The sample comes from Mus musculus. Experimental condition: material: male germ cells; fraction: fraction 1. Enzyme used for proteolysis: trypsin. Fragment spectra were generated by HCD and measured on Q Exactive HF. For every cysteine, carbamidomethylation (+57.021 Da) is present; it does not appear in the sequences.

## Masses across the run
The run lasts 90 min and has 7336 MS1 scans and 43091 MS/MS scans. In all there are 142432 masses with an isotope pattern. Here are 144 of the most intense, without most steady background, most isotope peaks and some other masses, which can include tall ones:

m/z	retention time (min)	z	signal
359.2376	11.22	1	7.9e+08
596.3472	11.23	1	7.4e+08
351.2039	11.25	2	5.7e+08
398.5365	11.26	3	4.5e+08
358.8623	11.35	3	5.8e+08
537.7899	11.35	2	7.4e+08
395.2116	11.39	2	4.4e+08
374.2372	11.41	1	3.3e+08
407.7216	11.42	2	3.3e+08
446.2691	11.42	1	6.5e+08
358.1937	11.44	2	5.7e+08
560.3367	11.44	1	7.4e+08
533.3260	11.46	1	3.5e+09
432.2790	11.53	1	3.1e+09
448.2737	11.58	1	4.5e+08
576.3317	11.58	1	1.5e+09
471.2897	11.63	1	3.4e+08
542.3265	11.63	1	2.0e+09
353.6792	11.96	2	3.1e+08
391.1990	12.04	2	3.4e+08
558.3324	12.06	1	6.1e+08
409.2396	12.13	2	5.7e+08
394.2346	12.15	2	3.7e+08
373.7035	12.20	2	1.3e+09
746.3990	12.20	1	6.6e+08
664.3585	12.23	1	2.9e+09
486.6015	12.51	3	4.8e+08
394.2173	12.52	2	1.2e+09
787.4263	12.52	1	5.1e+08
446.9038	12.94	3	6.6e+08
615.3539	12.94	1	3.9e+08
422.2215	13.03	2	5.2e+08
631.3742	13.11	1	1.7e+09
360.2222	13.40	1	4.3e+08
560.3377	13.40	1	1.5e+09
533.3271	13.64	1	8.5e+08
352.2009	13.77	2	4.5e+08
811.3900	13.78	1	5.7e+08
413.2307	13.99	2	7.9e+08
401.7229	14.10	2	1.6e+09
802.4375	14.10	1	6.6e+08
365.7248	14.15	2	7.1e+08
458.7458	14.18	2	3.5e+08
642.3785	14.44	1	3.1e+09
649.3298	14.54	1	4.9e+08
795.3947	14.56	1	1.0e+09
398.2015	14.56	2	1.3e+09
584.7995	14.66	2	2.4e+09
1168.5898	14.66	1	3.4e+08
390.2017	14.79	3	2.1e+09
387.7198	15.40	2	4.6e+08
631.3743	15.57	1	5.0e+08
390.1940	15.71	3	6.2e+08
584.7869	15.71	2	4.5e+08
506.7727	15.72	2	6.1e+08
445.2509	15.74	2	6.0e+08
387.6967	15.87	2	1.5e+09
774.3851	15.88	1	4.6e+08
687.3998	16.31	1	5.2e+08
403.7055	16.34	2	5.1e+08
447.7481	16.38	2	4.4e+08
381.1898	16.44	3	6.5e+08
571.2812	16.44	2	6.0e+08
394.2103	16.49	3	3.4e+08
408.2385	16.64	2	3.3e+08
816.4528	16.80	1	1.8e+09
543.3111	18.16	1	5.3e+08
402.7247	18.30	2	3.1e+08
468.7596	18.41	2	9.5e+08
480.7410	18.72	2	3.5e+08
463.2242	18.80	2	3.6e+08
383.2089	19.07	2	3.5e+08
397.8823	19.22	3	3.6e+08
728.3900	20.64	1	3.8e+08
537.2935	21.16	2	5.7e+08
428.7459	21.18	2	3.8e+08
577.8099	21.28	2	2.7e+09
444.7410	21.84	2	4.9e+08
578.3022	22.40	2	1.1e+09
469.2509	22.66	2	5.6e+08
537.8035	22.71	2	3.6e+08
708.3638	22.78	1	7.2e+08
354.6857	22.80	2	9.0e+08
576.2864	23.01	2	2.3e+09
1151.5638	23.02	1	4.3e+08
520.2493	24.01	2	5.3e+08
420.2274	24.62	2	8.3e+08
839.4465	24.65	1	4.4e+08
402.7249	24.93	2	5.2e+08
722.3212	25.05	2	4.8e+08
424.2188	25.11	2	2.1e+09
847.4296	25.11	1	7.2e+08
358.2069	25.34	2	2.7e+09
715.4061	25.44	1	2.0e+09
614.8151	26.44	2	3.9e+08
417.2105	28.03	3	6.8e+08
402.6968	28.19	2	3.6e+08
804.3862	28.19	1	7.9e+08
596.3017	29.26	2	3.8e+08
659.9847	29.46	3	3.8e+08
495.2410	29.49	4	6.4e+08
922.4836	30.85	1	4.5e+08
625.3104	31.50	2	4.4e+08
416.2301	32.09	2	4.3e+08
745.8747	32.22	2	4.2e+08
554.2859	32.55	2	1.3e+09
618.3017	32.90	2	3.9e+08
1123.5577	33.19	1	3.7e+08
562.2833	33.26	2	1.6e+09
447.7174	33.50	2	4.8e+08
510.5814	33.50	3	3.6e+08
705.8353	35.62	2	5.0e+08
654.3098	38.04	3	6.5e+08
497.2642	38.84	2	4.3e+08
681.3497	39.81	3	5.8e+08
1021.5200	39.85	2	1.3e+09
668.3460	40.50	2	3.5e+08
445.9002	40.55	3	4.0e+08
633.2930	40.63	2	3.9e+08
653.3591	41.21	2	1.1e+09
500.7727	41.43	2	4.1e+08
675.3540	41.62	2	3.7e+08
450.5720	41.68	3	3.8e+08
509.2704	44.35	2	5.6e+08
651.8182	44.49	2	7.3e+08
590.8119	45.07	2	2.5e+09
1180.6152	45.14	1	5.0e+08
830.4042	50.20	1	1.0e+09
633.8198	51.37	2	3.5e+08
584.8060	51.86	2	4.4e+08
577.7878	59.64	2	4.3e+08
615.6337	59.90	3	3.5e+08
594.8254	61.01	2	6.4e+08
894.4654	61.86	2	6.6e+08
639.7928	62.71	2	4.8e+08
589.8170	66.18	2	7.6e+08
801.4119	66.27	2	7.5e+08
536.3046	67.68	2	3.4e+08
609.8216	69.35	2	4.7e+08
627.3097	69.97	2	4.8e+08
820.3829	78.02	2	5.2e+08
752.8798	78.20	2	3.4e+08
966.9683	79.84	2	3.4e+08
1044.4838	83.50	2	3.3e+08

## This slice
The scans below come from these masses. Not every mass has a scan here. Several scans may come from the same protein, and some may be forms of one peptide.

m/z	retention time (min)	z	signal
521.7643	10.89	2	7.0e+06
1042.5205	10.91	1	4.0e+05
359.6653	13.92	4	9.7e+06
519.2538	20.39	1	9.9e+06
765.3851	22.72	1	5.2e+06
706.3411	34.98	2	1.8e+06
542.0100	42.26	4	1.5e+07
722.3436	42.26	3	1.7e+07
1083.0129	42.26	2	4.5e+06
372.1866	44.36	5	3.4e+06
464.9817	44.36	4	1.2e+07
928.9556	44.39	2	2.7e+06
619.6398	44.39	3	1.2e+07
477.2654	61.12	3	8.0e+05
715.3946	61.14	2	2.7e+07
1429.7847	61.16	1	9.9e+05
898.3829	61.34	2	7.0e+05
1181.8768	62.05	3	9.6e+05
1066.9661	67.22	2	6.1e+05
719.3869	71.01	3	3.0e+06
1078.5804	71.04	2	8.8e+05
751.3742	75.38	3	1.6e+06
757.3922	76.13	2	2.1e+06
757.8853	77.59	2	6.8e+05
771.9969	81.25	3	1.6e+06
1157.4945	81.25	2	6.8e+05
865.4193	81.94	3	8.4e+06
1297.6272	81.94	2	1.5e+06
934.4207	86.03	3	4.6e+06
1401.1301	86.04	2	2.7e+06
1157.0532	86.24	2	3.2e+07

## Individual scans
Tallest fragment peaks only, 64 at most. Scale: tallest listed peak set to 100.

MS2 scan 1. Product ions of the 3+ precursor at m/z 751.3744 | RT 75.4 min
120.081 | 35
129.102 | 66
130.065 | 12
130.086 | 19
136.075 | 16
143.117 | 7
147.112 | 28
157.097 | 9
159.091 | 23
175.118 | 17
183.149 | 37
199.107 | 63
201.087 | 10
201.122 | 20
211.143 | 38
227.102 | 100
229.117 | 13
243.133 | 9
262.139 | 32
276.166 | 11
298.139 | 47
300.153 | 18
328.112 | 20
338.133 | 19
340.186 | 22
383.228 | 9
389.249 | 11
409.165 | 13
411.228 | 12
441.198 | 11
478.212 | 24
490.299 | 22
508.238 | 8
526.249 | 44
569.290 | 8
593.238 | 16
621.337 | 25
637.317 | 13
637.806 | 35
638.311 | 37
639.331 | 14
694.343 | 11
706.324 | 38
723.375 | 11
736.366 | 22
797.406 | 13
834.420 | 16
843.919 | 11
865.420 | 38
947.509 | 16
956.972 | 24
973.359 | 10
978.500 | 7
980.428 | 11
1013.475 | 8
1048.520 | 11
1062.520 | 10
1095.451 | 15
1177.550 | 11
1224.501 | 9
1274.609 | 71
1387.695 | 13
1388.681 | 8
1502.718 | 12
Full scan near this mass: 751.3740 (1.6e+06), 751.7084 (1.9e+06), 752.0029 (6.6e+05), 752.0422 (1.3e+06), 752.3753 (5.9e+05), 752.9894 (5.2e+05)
Proposed sequence: LPEPEALDLPDDLKLDSEDK, very high, 99%
From: Midasin (Mdn1, A2ANY6)
Labelled peaks: 1274.609 = y11 | 129.102 = y1-H2O | 298.139 = int(PEA) | 526.249 = int(PEALD) | 211.143 = b2 | 865.420 = b8 | 706.324 = y6 | 183.149 = a2 | 638.311 = y11(2+) isotope | 637.806 = y11(2+) | 262.139 = y2 | 147.112 = y1 | 478.212 = y4 | 956.972 = y17(2+) | 340.186 = b3 | 328.112 = int(PDD) | 130.086 = y1-NH3 | 300.153 = int(ALD) | 593.238 = y5 | 947.509 = y8 | 834.420 = y7 | 639.331 = int(PEALDL) | 1387.695 = y12 | 637.317 = b6 | 1502.718 = y13 | 441.198 = int(DLPD) | 694.343 = y12(2+) | 1177.550 = y10 | 843.919 = y15(2+) | 1062.520 = y9 | 569.290 = int(PDDLK) | 978.500 = b9

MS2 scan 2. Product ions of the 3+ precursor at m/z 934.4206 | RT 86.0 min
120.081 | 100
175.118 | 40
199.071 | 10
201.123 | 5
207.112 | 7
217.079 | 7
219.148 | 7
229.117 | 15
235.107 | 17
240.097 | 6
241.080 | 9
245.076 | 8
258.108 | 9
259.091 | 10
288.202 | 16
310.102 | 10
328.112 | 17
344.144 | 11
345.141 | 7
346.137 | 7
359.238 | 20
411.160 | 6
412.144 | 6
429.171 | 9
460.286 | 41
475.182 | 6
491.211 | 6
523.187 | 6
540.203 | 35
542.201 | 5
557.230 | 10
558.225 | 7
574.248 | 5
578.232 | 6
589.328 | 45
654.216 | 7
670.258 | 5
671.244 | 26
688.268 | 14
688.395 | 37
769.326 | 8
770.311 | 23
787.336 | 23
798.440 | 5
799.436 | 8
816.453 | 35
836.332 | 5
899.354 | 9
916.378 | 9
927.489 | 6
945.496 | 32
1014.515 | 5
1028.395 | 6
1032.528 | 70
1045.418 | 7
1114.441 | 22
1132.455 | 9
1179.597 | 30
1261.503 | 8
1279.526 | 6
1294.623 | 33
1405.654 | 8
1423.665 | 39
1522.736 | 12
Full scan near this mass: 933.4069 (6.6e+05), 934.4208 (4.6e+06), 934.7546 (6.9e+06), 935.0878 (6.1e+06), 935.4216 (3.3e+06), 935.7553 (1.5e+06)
Proposed sequence: QEGNQMVEESFVEDFSEQVETAIR, very high, 99%
From: Midasin (Mdn1, A2ANY6)
Labelled peaks: 120.081 = immonium F | 1032.528 = y9 | 589.328 = y5 | 460.286 = y4 | 175.118 = y1 | 1423.665 = y12 | 688.395 = y6 | 540.203 = b5-NH3 | 816.453 = y7 | 1294.623 = y11 | 945.496 = y8 | 1179.597 = y10 | 671.244 = b6-NH3 | 770.311 = b7-NH3 | 787.336 = b7 | 1114.441 = b10-H2O | 359.238 = y3 | 235.107 = int(SF) | 288.202 = y2 | 229.117 = int(VE) | 688.268 = b6 | 1522.736 = y13 | 344.144 = int(VED) | 557.230 = b5 | 259.091 = int(EE) | 1132.455 = b10 | 916.378 = b8 | 899.354 = b8-NH3 | 429.171 = b4 | 241.080 = b2-NH3 | 258.108 = b2 | 245.076 = int(ED) | 1405.654 = y12-H2O | 1261.503 = b11-H2O | 769.326 = b7-H2O | 345.141 = int(SEQ) | 1045.418 = b9 | 207.112 = int(SF-CO) | 412.144 = b4-NH3 | 411.160 = b4-H2O | 1028.395 = b9-NH3 | 1279.526 = b11 | 240.097 = b2-H2O | 491.211 = int(FVED) | 927.489 = y8-H2O | 670.258 = b6-H2O | 1014.515 = y9-H2O | 201.123 = int(VE-CO) | 798.440 = y7-H2O

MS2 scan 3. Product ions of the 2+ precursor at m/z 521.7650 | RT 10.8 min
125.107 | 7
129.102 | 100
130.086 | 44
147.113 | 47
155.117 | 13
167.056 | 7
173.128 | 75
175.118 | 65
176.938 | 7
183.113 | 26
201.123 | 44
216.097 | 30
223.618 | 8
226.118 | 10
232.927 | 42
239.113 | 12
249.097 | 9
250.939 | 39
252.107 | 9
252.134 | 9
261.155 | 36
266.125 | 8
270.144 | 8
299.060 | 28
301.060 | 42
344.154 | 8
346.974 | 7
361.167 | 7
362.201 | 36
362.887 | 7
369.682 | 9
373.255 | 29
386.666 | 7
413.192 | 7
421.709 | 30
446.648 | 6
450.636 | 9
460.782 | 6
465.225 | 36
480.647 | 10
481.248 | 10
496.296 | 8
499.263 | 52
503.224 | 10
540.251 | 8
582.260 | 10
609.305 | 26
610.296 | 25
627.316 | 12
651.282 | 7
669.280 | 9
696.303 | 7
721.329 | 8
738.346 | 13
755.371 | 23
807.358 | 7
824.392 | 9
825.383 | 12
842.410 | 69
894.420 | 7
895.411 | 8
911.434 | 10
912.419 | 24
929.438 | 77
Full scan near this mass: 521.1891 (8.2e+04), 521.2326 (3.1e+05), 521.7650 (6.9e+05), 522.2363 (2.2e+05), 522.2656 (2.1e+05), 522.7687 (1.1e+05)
Proposed sequence: LSSQQHTNK, very high, 99%
From: Midasin (Mdn1, A2ANY6)
Labelled peaks: 129.102 = y1-H2O | 929.438 = y8 | 173.128 = a2 | 842.410 = y7 | 499.263 = y4 | 147.113 = y1 | 201.123 = b2 | 130.086 = y1-NH3 | 362.201 = y3 | 261.155 = y2 | 465.225 = y8(2+) | 421.709 = y7(2+) | 216.097 = int(SQ) | 609.305 = y5-H2O | 183.113 = b2-H2O | 610.296 = y5-NH3 | 912.419 = y8-NH3 | 755.371 = y6 | 738.346 = y6-NH3 | 239.113 = int(HT) | 627.316 = y5 | 825.383 = y7-NH3 | 481.248 = y4-H2O | 911.434 = y8-H2O | 824.392 = y7-H2O | 369.682 = y6-NH3(2+) | 266.125 = int(QH) | 270.144 = b3-H2O | 344.154 = int(SQQ) | 413.192 = y7-NH3(2+)

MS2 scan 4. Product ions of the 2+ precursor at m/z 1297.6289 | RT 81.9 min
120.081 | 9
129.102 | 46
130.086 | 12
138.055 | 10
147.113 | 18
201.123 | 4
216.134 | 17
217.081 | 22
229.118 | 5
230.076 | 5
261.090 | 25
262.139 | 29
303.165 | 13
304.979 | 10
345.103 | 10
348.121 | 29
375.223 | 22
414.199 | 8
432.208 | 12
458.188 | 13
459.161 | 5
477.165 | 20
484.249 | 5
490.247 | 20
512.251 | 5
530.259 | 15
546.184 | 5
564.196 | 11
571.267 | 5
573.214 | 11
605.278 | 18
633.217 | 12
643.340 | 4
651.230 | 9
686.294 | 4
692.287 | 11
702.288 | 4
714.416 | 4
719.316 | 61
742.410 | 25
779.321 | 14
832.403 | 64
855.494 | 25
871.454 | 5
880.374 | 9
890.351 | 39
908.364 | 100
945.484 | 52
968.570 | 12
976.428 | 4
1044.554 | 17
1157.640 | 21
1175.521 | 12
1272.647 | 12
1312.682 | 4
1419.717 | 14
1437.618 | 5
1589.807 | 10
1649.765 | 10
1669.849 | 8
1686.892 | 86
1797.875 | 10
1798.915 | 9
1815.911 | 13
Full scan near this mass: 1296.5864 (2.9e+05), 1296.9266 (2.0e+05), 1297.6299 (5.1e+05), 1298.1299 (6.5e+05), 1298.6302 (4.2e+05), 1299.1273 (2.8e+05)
Proposed sequence: TDMESSKEPGLFDLVIINDDLDK, very high, 99%
From: Guanylate kinase (Guk1, Q64520)
Labelled peaks: 908.364 = b8 | 1686.892 = y15 | 832.403 = y7 | 719.316 = y6 | 945.484 = y8 | 129.102 = y1-H2O | 890.351 = b8-H2O | 348.121 = b3 | 262.139 = y2 | 261.090 = int(ME) | 217.081 = b2 | 375.223 = y3 | 1157.640 = y10 | 490.247 = y4 | 477.165 = b4 | 605.278 = y5 | 147.113 = y1 | 216.134 = int(SK) | 1044.554 = y9 | 530.259 = int(PGLFD) | 779.321 = b7 | 303.165 = int(SSK) | 458.188 = int(INDD) | 1175.521 = b11 | 130.086 = y1-NH3 | 633.217 = b6-H2O | 432.208 = int(ESSK) | 564.196 = b5 | 1649.765 = b15 | 345.103 = int(NDD) | 651.230 = b6 | 120.081 = immonium F | 880.374 = a8 | 1798.915 = y16-NH3 | 1669.849 = y15-NH3 | 546.184 = b5-H2O | 230.076 = int(ND) | 229.118 = int(DL) | 1437.618 = b13 | 643.340 = int(PGLFDL) | 201.123 = int(DL-CO) | 702.288 = y6-NH3

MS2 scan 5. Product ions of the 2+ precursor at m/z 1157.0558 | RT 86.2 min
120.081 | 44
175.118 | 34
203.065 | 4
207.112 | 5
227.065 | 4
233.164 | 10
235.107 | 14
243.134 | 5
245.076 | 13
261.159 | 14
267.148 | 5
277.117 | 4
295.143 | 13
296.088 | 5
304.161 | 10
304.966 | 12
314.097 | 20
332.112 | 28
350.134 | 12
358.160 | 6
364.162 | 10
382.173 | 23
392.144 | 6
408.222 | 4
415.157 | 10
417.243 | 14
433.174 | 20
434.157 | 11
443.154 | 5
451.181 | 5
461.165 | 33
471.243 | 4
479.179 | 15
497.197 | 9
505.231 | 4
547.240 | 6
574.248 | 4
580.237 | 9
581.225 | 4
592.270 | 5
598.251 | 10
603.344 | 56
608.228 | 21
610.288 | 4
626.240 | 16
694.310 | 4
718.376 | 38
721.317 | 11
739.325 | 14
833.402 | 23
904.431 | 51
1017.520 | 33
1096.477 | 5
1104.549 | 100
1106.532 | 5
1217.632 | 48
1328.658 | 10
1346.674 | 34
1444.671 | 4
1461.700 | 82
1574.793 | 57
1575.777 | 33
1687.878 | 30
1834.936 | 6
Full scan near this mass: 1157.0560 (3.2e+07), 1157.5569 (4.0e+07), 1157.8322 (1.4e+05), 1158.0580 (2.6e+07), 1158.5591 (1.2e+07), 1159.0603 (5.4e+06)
Proposed sequence: EDSFFLLDEISLADDSVLER, very high, 99%
From: Midasin (Mdn1, A2ANY6)
Labelled peaks: 1104.549 = y10 | 1461.700 = y13 | 1574.793 = y14 | 603.344 = y5 | 904.431 = y8 | 1217.632 = y11 | 120.081 = immonium F | 718.376 = y6 | 175.118 = y1 | 1346.674 = y12 | 461.165 = b4-H2O | 1017.520 = y9 | 1687.878 = y15 | 332.112 = b3 | 382.173 = int(SFF) | 833.402 = y7 | 608.228 = b5-H2O | 314.097 = b3-H2O | 626.240 = b5 | 479.179 = b4 | 417.243 = y3 | 739.325 = b6 | 235.107 = int(SF) | 261.159 = int(FL) | 245.076 = b2 | 295.143 = int(FF) | 350.134 = int(DSF) | 721.317 = b6-H2O | 598.251 = a5 | 233.164 = int(FL-CO) | 304.161 = y2 | 1328.658 = y12-H2O | 364.162 = int(SFF-H2O) | 497.197 = int(DSFF) | 1834.936 = y16 | 358.160 = int(LDE) | 267.148 = int(FF-CO) | 1096.477 = b9 | 243.134 = int(EI) | 207.112 = int(SF-CO) | 451.181 = a4 | 1444.671 = y13-NH3 | 471.243 = int(LLDE) | 203.065 = int(DS) | 227.065 = b2-H2O

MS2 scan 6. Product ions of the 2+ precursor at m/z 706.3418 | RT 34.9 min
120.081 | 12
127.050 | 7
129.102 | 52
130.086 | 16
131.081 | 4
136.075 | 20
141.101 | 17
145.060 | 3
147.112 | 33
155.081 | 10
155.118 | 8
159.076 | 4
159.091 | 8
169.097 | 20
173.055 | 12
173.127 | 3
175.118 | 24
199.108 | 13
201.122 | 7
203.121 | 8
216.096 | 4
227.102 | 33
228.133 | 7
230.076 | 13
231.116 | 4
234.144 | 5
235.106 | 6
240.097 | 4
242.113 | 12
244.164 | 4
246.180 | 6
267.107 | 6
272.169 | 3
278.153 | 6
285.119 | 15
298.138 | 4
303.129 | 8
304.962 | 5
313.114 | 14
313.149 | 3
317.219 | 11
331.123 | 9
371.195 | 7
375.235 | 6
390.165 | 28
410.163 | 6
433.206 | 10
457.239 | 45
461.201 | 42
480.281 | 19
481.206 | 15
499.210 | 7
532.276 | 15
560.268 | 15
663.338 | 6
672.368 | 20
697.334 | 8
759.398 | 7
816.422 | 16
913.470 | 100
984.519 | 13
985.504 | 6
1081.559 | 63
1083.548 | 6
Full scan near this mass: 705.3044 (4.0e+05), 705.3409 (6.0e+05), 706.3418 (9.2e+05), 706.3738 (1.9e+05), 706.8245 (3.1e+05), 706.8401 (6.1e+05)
Proposed sequence: N(deam)GGTPAPGSPAESLR, very high, 99%
From: Tudor domain-containing protein 7 (Tdrd7, Q8K1H1)
Labelled peaks: 913.470 = y9 | 1081.559 = y11 | 457.239 = y9(2+) | 175.118 = y1 | 672.368 = y6 | 169.097 = int(PA) | 141.101 = int(PA-CO) | 816.422 = y8 | 532.276 = y11-H2O(2+) | 481.206 = b6-H2O | 313.114 = b4-H2O | 230.076 = b3 | 199.108 = int(TP) | 242.113 = int(PGS) | 173.055 = b2 | 155.081 = int(PG) | 331.123 = b4 | 697.334 = prec-H2O(2+) | 303.129 = a4 | 371.195 = y7-H2O(2+) | 759.398 = y7 | 201.122 = int(SL) | 499.210 = b6 | 410.163 = b5-H2O | 375.235 = y3 | 216.096 = int(GGT) | 159.076 = int(GT) | 131.081 = int(GT-CO) | 298.138 = int(PAE) | 145.060 = a2 | 173.127 = int(SL-CO) | 313.149 = int(GGTP)

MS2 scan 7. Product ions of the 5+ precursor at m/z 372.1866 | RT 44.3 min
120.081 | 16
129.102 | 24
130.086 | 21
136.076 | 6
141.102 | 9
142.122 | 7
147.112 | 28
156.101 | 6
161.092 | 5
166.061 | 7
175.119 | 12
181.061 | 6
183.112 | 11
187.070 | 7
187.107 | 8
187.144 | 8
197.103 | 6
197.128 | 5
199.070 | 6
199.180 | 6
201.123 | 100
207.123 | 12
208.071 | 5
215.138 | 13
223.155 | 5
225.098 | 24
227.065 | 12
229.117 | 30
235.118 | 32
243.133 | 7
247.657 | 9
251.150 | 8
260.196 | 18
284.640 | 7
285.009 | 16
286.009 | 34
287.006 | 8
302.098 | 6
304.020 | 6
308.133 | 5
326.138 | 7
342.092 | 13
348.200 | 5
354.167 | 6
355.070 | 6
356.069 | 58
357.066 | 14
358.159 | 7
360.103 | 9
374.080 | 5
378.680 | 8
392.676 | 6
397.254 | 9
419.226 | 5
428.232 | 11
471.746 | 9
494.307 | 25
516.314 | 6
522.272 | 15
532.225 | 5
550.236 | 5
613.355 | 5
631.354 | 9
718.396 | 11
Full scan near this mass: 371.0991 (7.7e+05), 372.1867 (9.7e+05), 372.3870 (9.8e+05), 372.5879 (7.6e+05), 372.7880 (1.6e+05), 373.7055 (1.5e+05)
Proposed sequence: DLEDDIITSHSHPHIK, very high, 99%
From: Midasin (Mdn1, A2ANY6)
Labelled peaks: 201.123 = a2 | 229.117 = b2 | 147.112 = y1 | 494.307 = y4 | 129.102 = y1-H2O | 130.086 = y1-NH3 | 260.196 = y2 | 522.272 = y9(2+) | 342.092 = int(EDD-H2O) | 718.396 = y6 | 428.232 = y7(2+) | 360.103 = int(EDD) | 397.254 = y3 | 247.657 = y4(2+) | 471.746 = y8(2+) | 358.159 = b3 | 348.200 = int(PHI) | 419.226 = y7-H2O(2+)

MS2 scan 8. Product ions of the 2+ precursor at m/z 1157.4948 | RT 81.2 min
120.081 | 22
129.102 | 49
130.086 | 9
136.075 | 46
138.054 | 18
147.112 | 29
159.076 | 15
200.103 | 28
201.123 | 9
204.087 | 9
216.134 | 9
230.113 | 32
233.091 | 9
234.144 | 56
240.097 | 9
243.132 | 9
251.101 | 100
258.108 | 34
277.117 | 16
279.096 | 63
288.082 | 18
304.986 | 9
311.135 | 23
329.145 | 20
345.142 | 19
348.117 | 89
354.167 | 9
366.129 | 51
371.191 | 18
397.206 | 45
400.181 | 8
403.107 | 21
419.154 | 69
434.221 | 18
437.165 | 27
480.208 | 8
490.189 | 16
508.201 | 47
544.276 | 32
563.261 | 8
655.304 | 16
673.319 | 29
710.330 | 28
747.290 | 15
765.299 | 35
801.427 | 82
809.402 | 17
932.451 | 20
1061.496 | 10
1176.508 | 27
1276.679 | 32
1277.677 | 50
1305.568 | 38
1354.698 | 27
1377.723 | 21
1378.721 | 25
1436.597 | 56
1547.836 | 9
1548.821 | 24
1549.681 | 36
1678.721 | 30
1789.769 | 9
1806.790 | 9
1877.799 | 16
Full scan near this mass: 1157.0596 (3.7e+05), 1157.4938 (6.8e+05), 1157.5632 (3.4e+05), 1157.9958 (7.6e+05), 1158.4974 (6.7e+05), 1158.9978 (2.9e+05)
Proposed sequence: DYSAAQELMEDEMKEFYSK, very high, 99%
From: Tudor domain-containing protein 7 (Tdrd7, Q8K1H1)
Labelled peaks: 251.101 = a2 | 348.117 = b3-H2O | 419.154 = b4-H2O | 279.096 = b2 | 1436.597 = y11 | 234.144 = y2 | 366.129 = b3 | 129.102 = y1-H2O | 508.201 = b5 | 136.075 = immonium Y | 397.206 = y3 | 1305.568 = y10 | 1549.681 = y12 | 765.299 = b7 | 258.108 = int(QE) | 544.276 = y4 | 230.113 = int(SAA) | 1678.721 = y13 | 147.112 = y1 | 673.319 = y5 | 200.103 = int(AQ) | 1176.508 = y9 | 437.165 = b4 | 311.135 = int(AQE-H2O) | 120.081 = immonium F | 329.145 = int(AQE) | 932.451 = y7 | 371.191 = int(QEL) | 655.304 = y5-H2O | 1877.799 = y15 | 277.117 = int(EF) | 490.189 = b5-H2O | 159.076 = int(SA) | 747.290 = b7-H2O | 1061.496 = y8 | 243.132 = int(EL) | 1789.769 = y14-NH3 | 130.086 = y1-NH3 | 240.097 = int(QE-H2O) | 216.134 = y2-H2O | 1806.790 = y14 | 400.181 = int(AAQE) | 480.208 = a5

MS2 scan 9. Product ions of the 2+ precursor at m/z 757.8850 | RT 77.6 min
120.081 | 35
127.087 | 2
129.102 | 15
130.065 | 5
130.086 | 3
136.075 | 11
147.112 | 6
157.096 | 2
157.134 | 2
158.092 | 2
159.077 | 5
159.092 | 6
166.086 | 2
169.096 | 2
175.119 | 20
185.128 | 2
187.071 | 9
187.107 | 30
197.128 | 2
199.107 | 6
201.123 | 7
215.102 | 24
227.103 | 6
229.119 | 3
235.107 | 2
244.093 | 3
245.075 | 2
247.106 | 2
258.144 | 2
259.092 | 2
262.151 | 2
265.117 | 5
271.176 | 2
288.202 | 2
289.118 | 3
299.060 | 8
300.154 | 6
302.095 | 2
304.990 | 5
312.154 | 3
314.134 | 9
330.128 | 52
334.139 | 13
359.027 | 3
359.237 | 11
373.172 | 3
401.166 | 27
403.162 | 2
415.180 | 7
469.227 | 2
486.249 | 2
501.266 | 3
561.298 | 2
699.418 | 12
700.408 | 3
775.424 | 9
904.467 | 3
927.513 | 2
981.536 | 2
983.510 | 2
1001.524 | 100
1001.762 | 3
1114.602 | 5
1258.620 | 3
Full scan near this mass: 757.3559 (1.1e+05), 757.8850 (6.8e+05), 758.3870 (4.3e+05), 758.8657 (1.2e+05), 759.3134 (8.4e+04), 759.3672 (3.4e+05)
Proposed sequence: DVN(deam)ALPETLSDALR, very high, 99%
From: Midasin (Mdn1, A2ANY6)
Labelled peaks: 1001.524 = y9 | 330.128 = b3 | 187.107 = a2 | 401.166 = b4 | 215.102 = b2 | 175.119 = y1 | 359.237 = y3 | 775.424 = y7 | 187.071 = int(N(deam)A) | 201.123 = int(LS) | 300.154 = int(N(deam)AL) | 227.103 = int(PE) | 199.107 = int(PE-CO) | 1114.602 = y10 | 159.077 = int(N(deam)A-CO) | 904.467 = y8 | 501.266 = y9(2+) | 373.172 = a4 | 158.092 = y1-NH3 | 561.298 = y5 | 288.202 = y2 | 185.128 = int(AL) | 983.510 = y9-H2O | 157.134 = int(AL-CO) | 271.176 = y2-NH3

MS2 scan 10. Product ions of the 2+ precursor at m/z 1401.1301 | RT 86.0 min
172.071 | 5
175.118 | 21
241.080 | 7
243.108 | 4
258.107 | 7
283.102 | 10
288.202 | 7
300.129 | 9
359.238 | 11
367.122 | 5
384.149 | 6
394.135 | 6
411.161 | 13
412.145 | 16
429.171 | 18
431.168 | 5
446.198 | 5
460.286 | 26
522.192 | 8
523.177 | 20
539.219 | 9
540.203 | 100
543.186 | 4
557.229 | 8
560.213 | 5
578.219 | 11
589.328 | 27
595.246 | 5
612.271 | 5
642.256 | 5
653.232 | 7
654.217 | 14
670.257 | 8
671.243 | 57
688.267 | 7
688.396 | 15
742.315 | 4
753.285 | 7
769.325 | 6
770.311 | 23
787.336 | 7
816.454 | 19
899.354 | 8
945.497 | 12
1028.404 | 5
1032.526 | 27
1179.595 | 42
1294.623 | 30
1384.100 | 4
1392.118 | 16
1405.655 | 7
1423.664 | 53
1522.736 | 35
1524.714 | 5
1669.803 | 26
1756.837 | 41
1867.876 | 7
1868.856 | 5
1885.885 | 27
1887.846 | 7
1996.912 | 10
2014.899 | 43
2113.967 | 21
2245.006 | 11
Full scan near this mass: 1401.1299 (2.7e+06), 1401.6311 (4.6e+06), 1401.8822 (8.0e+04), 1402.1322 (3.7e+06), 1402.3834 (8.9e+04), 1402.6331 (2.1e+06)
Same neutral mass as scan 2, in a different charge state and at about the same time. Shared peaks include scan 2's y6, y7, y8, y9, y10, y11, y12 and y13.
Proposed sequence: QEGNQMVEESFVEDFSEQVETAIR, very high, 99%
From: Midasin (Mdn1, A2ANY6)
Labelled peaks: 540.203 = b5-NH3 | 671.243 = b6-NH3 | 1423.664 = y12 | 2014.899 = y17 | 1179.595 = y10 | 1756.837 = y15 | 1522.736 = y13 | 1294.623 = y11 | 589.328 = y5 | 1885.885 = y16 | 1032.526 = y9 | 460.286 = y4 | 1669.803 = y14 | 770.311 = b7-NH3 | 175.118 = y1 | 2113.967 = y18 | 816.454 = y7 | 429.171 = b4 | 412.145 = b4-NH3 | 1392.118 = prec-H2O(2+) | 688.396 = y6 | 411.161 = b4-H2O | 945.497 = y8 | 359.238 = y3 | 2245.006 = y19 | 1996.912 = y17-H2O | 300.129 = int(GNQ) | 539.219 = b5-H2O | 899.354 = b8-NH3 | 557.229 = b5 | 670.257 = b6-H2O | 288.202 = y2 | 1405.655 = y12-H2O | 688.267 = b6 | 1867.876 = y16-H2O | 787.336 = b7 | 241.080 = b2-NH3 | 258.107 = b2 | 769.325 = b7-H2O | 431.168 = int(GNQM) | 172.071 = int(GN) | 1868.856 = y16-NH3 | 1028.404 = b9-NH3 | 243.108 = int(NQ)

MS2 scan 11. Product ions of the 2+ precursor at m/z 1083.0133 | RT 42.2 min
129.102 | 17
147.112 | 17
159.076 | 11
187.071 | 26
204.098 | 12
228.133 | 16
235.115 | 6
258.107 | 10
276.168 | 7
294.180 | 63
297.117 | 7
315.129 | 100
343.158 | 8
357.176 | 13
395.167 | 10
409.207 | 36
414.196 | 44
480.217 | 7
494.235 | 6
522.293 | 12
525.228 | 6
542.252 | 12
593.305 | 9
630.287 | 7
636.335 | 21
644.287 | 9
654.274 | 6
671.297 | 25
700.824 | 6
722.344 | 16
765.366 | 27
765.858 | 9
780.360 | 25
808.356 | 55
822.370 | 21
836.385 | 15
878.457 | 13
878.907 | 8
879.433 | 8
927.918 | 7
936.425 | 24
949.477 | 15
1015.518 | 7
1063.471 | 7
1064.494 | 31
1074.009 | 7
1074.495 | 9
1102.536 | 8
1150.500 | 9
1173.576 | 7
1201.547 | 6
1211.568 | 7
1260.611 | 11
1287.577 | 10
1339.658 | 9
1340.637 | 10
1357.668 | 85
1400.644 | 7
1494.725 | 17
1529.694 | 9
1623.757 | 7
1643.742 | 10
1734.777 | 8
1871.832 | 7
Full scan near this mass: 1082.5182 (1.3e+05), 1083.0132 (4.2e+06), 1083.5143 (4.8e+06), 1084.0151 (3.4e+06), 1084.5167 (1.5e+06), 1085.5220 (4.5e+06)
Proposed sequence: DAQVQEHPSASHLENIDFK, very high, 99%
From: Midasin (Mdn1, A2ANY6)
Labelled peaks: 315.129 = b3 | 1357.668 = y12 | 294.180 = y2 | 808.356 = b7 | 414.196 = b4 | 409.207 = y3 | 765.366 = y6 | 187.071 = b2 | 671.297 = b6 | 780.360 = a7 | 936.425 = b17(2+) | 636.335 = y5 | 822.370 = b15(2+) | 1494.725 = y13 | 129.102 = y1-H2O | 147.112 = y1 | 228.133 = int(QV) | 357.176 = int(VQE) | 878.457 = y7 | 542.252 = b5 | 522.293 = y4 | 159.076 = a2 | 1260.611 = y11 | 1340.637 = y12-NH3 | 1643.742 = b15 | 1287.577 = b12 | 395.167 = int(QEH) | 258.107 = int(QE) | 593.305 = int(PSASHL) | 1074.495 = prec-NH3(2+) | 1339.658 = y12-H2O | 644.287 = b12(2+) | 1529.694 = b14 | 1150.500 = b11 | 878.907 = b16(2+) | 343.158 = int(NID) | 1102.536 = y9 | 1734.777 = y15-NH3 | 1015.518 = y8 | 1063.471 = b10 | 1871.832 = b17 | 1173.576 = y10 | 1623.757 = y14 | 297.117 = b3-H2O | 927.918 = b17-NH3(2+) | 1074.009 = prec-H2O(2+) | 480.217 = int(PSASH) | 276.168 = y2-H2O | 1400.644 = b13 | 700.824 = b13(2+) | 654.274 = b6-NH3 | 525.228 = b5-NH3 | 494.235 = int(VQEH)

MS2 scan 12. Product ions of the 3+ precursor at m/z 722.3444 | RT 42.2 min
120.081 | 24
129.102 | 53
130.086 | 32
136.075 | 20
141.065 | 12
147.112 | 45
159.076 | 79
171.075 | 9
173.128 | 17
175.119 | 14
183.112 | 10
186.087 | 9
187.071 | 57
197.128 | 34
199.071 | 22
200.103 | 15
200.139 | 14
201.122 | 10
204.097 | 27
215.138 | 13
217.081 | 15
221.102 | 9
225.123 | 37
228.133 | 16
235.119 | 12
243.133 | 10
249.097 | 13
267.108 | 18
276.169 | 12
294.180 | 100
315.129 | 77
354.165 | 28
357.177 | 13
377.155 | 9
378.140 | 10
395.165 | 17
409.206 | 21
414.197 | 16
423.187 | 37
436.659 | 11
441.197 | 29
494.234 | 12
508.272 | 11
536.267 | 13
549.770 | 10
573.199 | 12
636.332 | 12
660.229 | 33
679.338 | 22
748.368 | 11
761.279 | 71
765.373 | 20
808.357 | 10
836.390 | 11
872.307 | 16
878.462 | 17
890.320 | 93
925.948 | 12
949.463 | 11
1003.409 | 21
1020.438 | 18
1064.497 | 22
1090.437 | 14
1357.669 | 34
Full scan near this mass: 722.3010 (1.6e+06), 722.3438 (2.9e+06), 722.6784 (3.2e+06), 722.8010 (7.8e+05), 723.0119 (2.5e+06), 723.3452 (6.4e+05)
Same neutral mass as scan 11, at another charge and at about the same time. Shared peaks include scan 11's b7, y1, y2, y3, y5, y6, y7 and y12.
Proposed sequence: DAQVQEHPSASHLENIDFK, very high, 99%
From: Midasin (Mdn1, A2ANY6)
Labelled peaks: 294.180 = y2 | 159.076 = a2 | 315.129 = b3 | 187.071 = b2 | 129.102 = y1-H2O | 147.112 = y1 | 1357.669 = y12 | 130.086 = y1-NH3 | 120.081 = immonium F | 679.338 = y12(2+) | 409.206 = y3 | 765.373 = y6 | 395.165 = int(QEH) | 878.462 = y7 | 414.197 = b4 | 357.177 = int(VQE) | 925.948 = y16(2+) | 494.234 = int(VQEH) | 636.332 = y5 | 276.169 = y2-H2O | 808.357 = b7 | 377.155 = int(QEH-H2O)

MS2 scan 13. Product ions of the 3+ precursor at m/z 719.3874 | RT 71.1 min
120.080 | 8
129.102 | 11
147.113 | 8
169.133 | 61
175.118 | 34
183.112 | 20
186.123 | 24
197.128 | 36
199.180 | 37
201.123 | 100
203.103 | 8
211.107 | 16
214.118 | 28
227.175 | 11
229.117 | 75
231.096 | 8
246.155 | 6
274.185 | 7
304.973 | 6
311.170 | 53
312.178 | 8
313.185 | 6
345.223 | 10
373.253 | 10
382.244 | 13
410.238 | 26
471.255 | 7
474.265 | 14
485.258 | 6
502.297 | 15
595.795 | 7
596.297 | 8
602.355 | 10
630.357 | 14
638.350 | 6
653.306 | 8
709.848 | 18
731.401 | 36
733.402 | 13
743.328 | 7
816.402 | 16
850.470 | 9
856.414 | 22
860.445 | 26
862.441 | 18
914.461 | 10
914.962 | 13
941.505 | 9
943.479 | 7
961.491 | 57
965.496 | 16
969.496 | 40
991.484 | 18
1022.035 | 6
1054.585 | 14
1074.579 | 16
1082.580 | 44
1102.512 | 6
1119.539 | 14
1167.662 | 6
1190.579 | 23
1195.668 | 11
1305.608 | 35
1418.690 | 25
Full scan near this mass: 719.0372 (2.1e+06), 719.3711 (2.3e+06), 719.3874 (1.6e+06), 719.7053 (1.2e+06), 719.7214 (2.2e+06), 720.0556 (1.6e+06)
Proposed sequence: LLDDNRELLITETQEVVR, very high, 99%
From: Midasin (Mdn1, A2ANY6)
Labelled peaks: 961.491 = y8 | 1082.580 = b9 | 969.496 = b8 | 199.180 = a2 | 731.401 = y6 | 175.118 = y1 | 860.445 = y7 | 856.414 = b7 | 1074.579 = y9 | 965.496 = y16(2+) | 502.297 = y4 | 1054.585 = a9 | 630.357 = y5 | 227.175 = b2 | 1195.668 = b10 | 373.253 = y3 | 941.505 = a8 | 850.470 = y14(2+) | 943.479 = y8-H2O | 274.185 = y2 | 1022.035 = y17(2+) | 485.258 = b8(2+)
Apparently also in the isolation window: EVVPVNVLDAQEEMKEVAR, charge 3, m/z 719.04; its peaks: 229.117 = b2 | 246.155 = y2 | 345.223 = y3 | 474.265 = y4 | 638.350 = b6 | 733.402 = y6 | 862.441 = y7 | 991.484 = y8 | 1119.539 = y9 | 1190.579 = y10 | 1305.608 = y11 | 1418.690 = y12

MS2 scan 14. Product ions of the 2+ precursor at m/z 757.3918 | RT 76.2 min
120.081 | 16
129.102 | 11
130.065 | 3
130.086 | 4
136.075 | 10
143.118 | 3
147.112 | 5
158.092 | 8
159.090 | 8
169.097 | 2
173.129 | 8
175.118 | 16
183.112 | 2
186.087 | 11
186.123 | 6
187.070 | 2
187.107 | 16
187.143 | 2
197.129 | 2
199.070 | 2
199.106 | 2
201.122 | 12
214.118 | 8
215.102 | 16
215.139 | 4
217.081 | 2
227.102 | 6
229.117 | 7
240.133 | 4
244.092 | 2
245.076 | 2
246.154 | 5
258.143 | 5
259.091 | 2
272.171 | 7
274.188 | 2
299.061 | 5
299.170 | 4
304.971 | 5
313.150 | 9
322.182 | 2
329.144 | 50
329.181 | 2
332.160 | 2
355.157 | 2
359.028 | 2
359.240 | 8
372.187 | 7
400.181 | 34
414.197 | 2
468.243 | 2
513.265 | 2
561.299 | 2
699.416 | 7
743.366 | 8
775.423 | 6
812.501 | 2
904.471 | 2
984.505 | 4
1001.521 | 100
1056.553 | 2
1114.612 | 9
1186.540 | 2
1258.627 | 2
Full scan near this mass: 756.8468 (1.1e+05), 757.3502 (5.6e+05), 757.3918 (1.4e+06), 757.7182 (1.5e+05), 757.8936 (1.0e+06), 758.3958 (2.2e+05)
Compared with scan 9, the neutral mass is about 0.99 Da lighter. The peaks in common include that scan's b2, y1, y3, y5, y7, y8, y9 and y10. Moved by the same mass: scan 9's b3 to 329.144, b4 to 400.181.
Proposed sequence: DVNALPETLSDALR, very high, 99%
From: Midasin (Mdn1, A2ANY6)
Labelled peaks: 1001.521 = y9 | 329.144 = b3 | 400.181 = b4 | 175.118 = y1 | 215.102 = b2 | 187.107 = a2 | 201.122 = int(LS) | 186.087 = int(NA) | 1114.612 = y10 | 158.092 = y1-NH3 | 359.240 = y3 | 173.129 = int(LS-CO) | 214.118 = int(VN) | 372.187 = a4 | 227.102 = int(PE) | 775.423 = y7 | 186.123 = int(VN-CO) | 299.170 = int(NAL) | 215.139 = int(TL) | 984.505 = y9-NH3 | 199.106 = int(PE-CO) | 187.143 = int(TL-CO) | 187.070 = int(DA) | 904.471 = y8 | 561.299 = y5 | 197.129 = int(TL-H2O) | 183.112 = int(LS-H2O) | 513.265 = b5

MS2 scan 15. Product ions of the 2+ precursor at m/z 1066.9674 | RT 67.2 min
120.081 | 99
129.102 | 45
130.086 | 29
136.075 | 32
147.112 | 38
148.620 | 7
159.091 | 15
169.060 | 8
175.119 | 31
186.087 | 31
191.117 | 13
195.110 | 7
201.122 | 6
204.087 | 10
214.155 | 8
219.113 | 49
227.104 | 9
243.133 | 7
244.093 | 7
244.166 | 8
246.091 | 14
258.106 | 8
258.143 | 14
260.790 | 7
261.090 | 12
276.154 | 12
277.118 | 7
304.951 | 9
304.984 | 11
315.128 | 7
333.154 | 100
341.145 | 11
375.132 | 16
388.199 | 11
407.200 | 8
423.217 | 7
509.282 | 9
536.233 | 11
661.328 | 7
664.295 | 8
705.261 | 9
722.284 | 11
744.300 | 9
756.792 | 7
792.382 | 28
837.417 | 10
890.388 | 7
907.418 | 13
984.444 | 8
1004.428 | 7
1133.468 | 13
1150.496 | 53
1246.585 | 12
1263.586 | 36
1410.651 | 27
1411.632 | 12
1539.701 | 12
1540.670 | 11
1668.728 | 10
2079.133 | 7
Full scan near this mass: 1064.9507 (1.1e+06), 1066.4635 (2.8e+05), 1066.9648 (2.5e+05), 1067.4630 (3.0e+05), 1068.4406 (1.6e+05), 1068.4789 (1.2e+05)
Proposed sequence: FANMEEFINEDKQEMEK isolated at M+1, very high, 99%
From: NEDD4-binding protein 2-like 2 (N4bp2, F8VQG7)
Labelled peaks: 333.154 = b3 | 120.081 = immonium F | 1150.496 = y9 | 219.113 = b2 | 129.102 = y1-H2O | 147.112 = y1 | 1263.586 = y10 | 186.087 = int(AN) | 130.086 = y1-NH3 | 792.382 = y6 | 1410.651 = y11 | 375.132 = int(NME) | 246.091 = int(NM) | 258.143 = y2-H2O | 1133.468 = y9-NH3 | 191.117 = a2 | 907.418 = y7 | 261.090 = int(ME) | 276.154 = y2 | 1539.701 = y12 | 722.284 = b6 | 536.233 = y4 | 1668.728 = y13 | 705.261 = b6-NH3 | 258.106 = int(QE) | 664.295 = y5 | 407.200 = y3 | 890.388 = y7-NH3 | 244.093 = int(NE) | 277.118 = int(EF)

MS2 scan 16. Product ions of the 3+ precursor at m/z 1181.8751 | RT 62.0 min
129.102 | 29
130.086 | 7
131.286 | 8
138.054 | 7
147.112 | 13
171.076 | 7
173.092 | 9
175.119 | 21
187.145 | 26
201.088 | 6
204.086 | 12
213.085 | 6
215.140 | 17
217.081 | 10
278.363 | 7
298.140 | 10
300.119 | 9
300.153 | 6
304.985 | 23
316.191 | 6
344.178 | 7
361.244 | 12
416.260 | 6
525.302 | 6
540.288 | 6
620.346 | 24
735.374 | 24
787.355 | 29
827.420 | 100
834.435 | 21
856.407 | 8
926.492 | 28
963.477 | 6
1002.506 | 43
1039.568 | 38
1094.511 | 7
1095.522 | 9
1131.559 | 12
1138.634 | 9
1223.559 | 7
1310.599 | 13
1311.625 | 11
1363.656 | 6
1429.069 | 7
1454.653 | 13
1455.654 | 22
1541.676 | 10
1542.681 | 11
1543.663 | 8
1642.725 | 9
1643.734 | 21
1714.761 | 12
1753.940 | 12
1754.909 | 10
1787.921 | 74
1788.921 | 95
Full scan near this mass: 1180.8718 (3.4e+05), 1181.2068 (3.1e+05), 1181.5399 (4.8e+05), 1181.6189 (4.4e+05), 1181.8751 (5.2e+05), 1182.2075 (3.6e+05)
Proposed sequence: AEDTEQLKPEAVQSETAATSGSSEMEVDMQTLK isolated at M+3, high, 90%
From: Midasin (Mdn1, A2ANY6)
Labelled peaks: 787.355 = b7 | 129.102 = y1-H2O | 735.374 = y6 | 620.346 = y5 | 1455.654 = y13 isotope | 834.435 = y7 | 1643.734 = y15 isotope | 1454.653 = y13 | 147.112 = y1 | 1310.599 = y11 | 361.244 = y3 | 1311.625 = b12 | 1542.681 = y14 isotope | 1541.676 = y14 | 298.140 = int(PEA) | 173.092 = a2 | 1095.522 = y9 isotope | 1642.725 = y15 | 1223.559 = y10 | 1094.511 = y9 | 130.086 = y1-NH3 | 963.477 = y8 | 300.153 = int(EAV) | 201.088 = b2

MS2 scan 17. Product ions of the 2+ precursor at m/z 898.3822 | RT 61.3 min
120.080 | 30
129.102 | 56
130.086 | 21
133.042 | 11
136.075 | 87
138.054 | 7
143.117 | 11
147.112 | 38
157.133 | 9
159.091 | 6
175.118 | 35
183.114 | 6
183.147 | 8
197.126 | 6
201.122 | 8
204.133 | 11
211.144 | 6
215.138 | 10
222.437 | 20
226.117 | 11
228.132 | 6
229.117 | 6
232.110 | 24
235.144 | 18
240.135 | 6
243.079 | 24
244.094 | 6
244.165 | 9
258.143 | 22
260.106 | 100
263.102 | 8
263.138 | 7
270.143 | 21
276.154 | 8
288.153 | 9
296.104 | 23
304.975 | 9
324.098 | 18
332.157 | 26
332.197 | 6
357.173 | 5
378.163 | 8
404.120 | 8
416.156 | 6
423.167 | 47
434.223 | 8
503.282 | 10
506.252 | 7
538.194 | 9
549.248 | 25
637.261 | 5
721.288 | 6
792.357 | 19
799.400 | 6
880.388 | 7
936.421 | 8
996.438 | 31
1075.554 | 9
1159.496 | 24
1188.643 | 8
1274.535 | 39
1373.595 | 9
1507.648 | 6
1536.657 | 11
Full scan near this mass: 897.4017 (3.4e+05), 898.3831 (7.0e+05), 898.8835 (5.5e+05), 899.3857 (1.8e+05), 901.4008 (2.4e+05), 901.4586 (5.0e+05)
Proposed sequence: VCYVDYGFCENIEK, very high, 99%
From: Tudor domain-containing protein 7 (Tdrd7, Q8K1H1)
Labelled peaks: 260.106 = b2 | 136.075 = immonium Y | 129.102 = y1-H2O | 423.167 = b3 | 1274.535 = y10 | 147.112 = y1 | 996.438 = y8 | 120.080 = immonium F | 232.110 = a2 | 1159.496 = y9 | 296.104 = int(CY-CO) | 258.143 = y2-H2O | 130.086 = y1-NH3 | 792.357 = y6 | 324.098 = int(CY) | 235.144 = int(YV-CO) | 133.042 = immonium C(cam) | 1536.657 = y12 | 503.282 = y4 | 1373.595 = y11 | 538.194 = int(CYVD) | 378.163 = int(YVD) | 276.154 = y2 | 404.120 = int(CEN) | 263.138 = int(YV) | 228.132 = int(NI) | 244.094 = int(EN) | 357.173 = int(ENI) | 637.261 = b5

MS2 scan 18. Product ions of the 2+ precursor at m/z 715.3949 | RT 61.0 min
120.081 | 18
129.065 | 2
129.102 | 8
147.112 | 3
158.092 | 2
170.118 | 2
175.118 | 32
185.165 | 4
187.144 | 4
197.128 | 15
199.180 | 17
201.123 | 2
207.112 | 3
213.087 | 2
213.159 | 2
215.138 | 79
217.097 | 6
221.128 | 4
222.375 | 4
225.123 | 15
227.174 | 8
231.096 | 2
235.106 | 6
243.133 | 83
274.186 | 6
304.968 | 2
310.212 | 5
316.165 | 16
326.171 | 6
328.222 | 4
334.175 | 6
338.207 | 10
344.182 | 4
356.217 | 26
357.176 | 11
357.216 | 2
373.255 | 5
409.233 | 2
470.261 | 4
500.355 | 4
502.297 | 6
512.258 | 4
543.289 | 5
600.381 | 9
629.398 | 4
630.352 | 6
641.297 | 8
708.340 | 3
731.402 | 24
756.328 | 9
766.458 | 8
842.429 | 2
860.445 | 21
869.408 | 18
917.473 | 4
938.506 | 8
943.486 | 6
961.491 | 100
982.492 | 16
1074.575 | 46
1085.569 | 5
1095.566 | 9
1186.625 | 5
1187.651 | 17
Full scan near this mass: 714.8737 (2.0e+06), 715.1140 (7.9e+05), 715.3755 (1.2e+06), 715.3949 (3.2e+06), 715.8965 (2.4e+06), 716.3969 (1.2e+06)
Against scan 13, this peptide measures about 726.37 Da lighter. The peaks in common include scan 13's y2, y3, y4, y5, y6, y7, y8 and y9. Shifted by that mass: scan 13's b8 to 243.133 (b2 here), b9 to 356.217 (b3 here).
Proposed sequence: ELLITETQEVVR, very high, 99%
From: Midasin (Mdn1, A2ANY6)
Labelled peaks: 961.491 = y8 | 243.133 = b2 | 215.138 = a2 | 1074.575 = y9 | 175.118 = y1 | 356.217 = b3 | 731.402 = y6 | 860.445 = y7 | 199.180 = int(LL-CO) | 1187.651 = y10 | 225.123 = b2-H2O | 357.176 = int(QEV) | 338.207 = b3-H2O | 227.174 = int(LL) | 630.352 = y5 | 274.186 = y2 | 943.486 = y8-H2O | 502.297 = y4 | 373.255 = y3 | 328.222 = a3 | 231.096 = int(TE) | 842.429 = y7-H2O | 158.092 = y1-NH3 | 213.087 = int(TE-H2O)
Apparently also in the isolation window: ELTFGDHELVIR, charge 2, m/z 714.87; its peaks: 344.182 = b3 | 500.355 = y4 | 629.398 = y5 | 766.458 = y6 | 938.506 = y8 | 1085.569 = y9 | 1186.625 = y10

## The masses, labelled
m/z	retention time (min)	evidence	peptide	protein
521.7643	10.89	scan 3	LSSQQHTNK	Mdn1
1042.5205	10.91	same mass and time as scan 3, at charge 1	LSSQQHTNK	Mdn1
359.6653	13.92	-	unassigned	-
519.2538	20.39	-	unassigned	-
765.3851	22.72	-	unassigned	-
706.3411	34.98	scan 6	N(deam)GGTPAPGSPAESLR	Tdrd7
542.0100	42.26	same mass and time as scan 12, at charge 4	DAQVQEHPSASHLENIDFK	Mdn1
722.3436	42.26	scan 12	DAQVQEHPSASHLENIDFK	Mdn1
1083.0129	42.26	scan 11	DAQVQEHPSASHLENIDFK	Mdn1
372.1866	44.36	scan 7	DLEDDIITSHSHPHIK	Mdn1
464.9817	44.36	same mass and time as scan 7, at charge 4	DLEDDIITSHSHPHIK	Mdn1
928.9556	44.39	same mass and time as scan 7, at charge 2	DLEDDIITSHSHPHIK	Mdn1
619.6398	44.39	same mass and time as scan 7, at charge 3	DLEDDIITSHSHPHIK	Mdn1
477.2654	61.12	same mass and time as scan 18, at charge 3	ELLITETQEVVR	Mdn1
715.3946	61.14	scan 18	ELLITETQEVVR	Mdn1
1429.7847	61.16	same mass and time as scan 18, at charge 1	ELLITETQEVVR	Mdn1
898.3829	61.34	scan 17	VCYVDYGFCENIEK	Tdrd7
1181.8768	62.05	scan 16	AEDTEQLKPEAVQSETAATSGSSEMEVDMQTLK isolated at M+3	Mdn1
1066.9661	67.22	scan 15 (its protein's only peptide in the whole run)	FANMEEFINEDKQEMEK isolated at M+1	N4bp2 (rests on one peptide)
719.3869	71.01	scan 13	LLDDNRELLITETQEVVR	Mdn1
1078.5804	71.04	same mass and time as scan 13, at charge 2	LLDDNRELLITETQEVVR	Mdn1
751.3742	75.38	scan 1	LPEPEALDLPDDLKLDSEDK	Mdn1
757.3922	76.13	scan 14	DVNALPETLSDALR	Mdn1
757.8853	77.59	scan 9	DVN(deam)ALPETLSDALR	Mdn1
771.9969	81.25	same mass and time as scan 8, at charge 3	DYSAAQELMEDEMKEFYSK	Tdrd7
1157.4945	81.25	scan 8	DYSAAQELMEDEMKEFYSK	Tdrd7
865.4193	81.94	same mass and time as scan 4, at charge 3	TDMESSKEPGLFDLVIINDDLDK	Guk1
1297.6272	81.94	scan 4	TDMESSKEPGLFDLVIINDDLDK	Guk1
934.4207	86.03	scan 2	QEGNQMVEESFVEDFSEQVETAIR	Mdn1
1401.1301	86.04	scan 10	QEGNQMVEESFVEDFSEQVETAIR	Mdn1
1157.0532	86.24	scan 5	EDSFFLLDEISLADDSVLER	Mdn1

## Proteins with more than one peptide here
- Scans 1, 2, 3, 5, 7, 9, 10, 11, 12, 13, 14, 16 and 18: 10 peptides of Midasin (Mdn1, A2ANY6). These scans cover residues 1163-1180, 1456-1475, 3271-3286, 4313-4331, 4480-4503, 4863-4882, 5081-5089, 5194-5226 and 5564-5577 of its 5589 residues.
- Scans 6, 8 and 17: 3 peptides of Tudor domain-containing protein 7 (Tdrd7, Q8K1H1). These scans cover residues 474-492, 532-545 and 852-866 of its 1086 residues.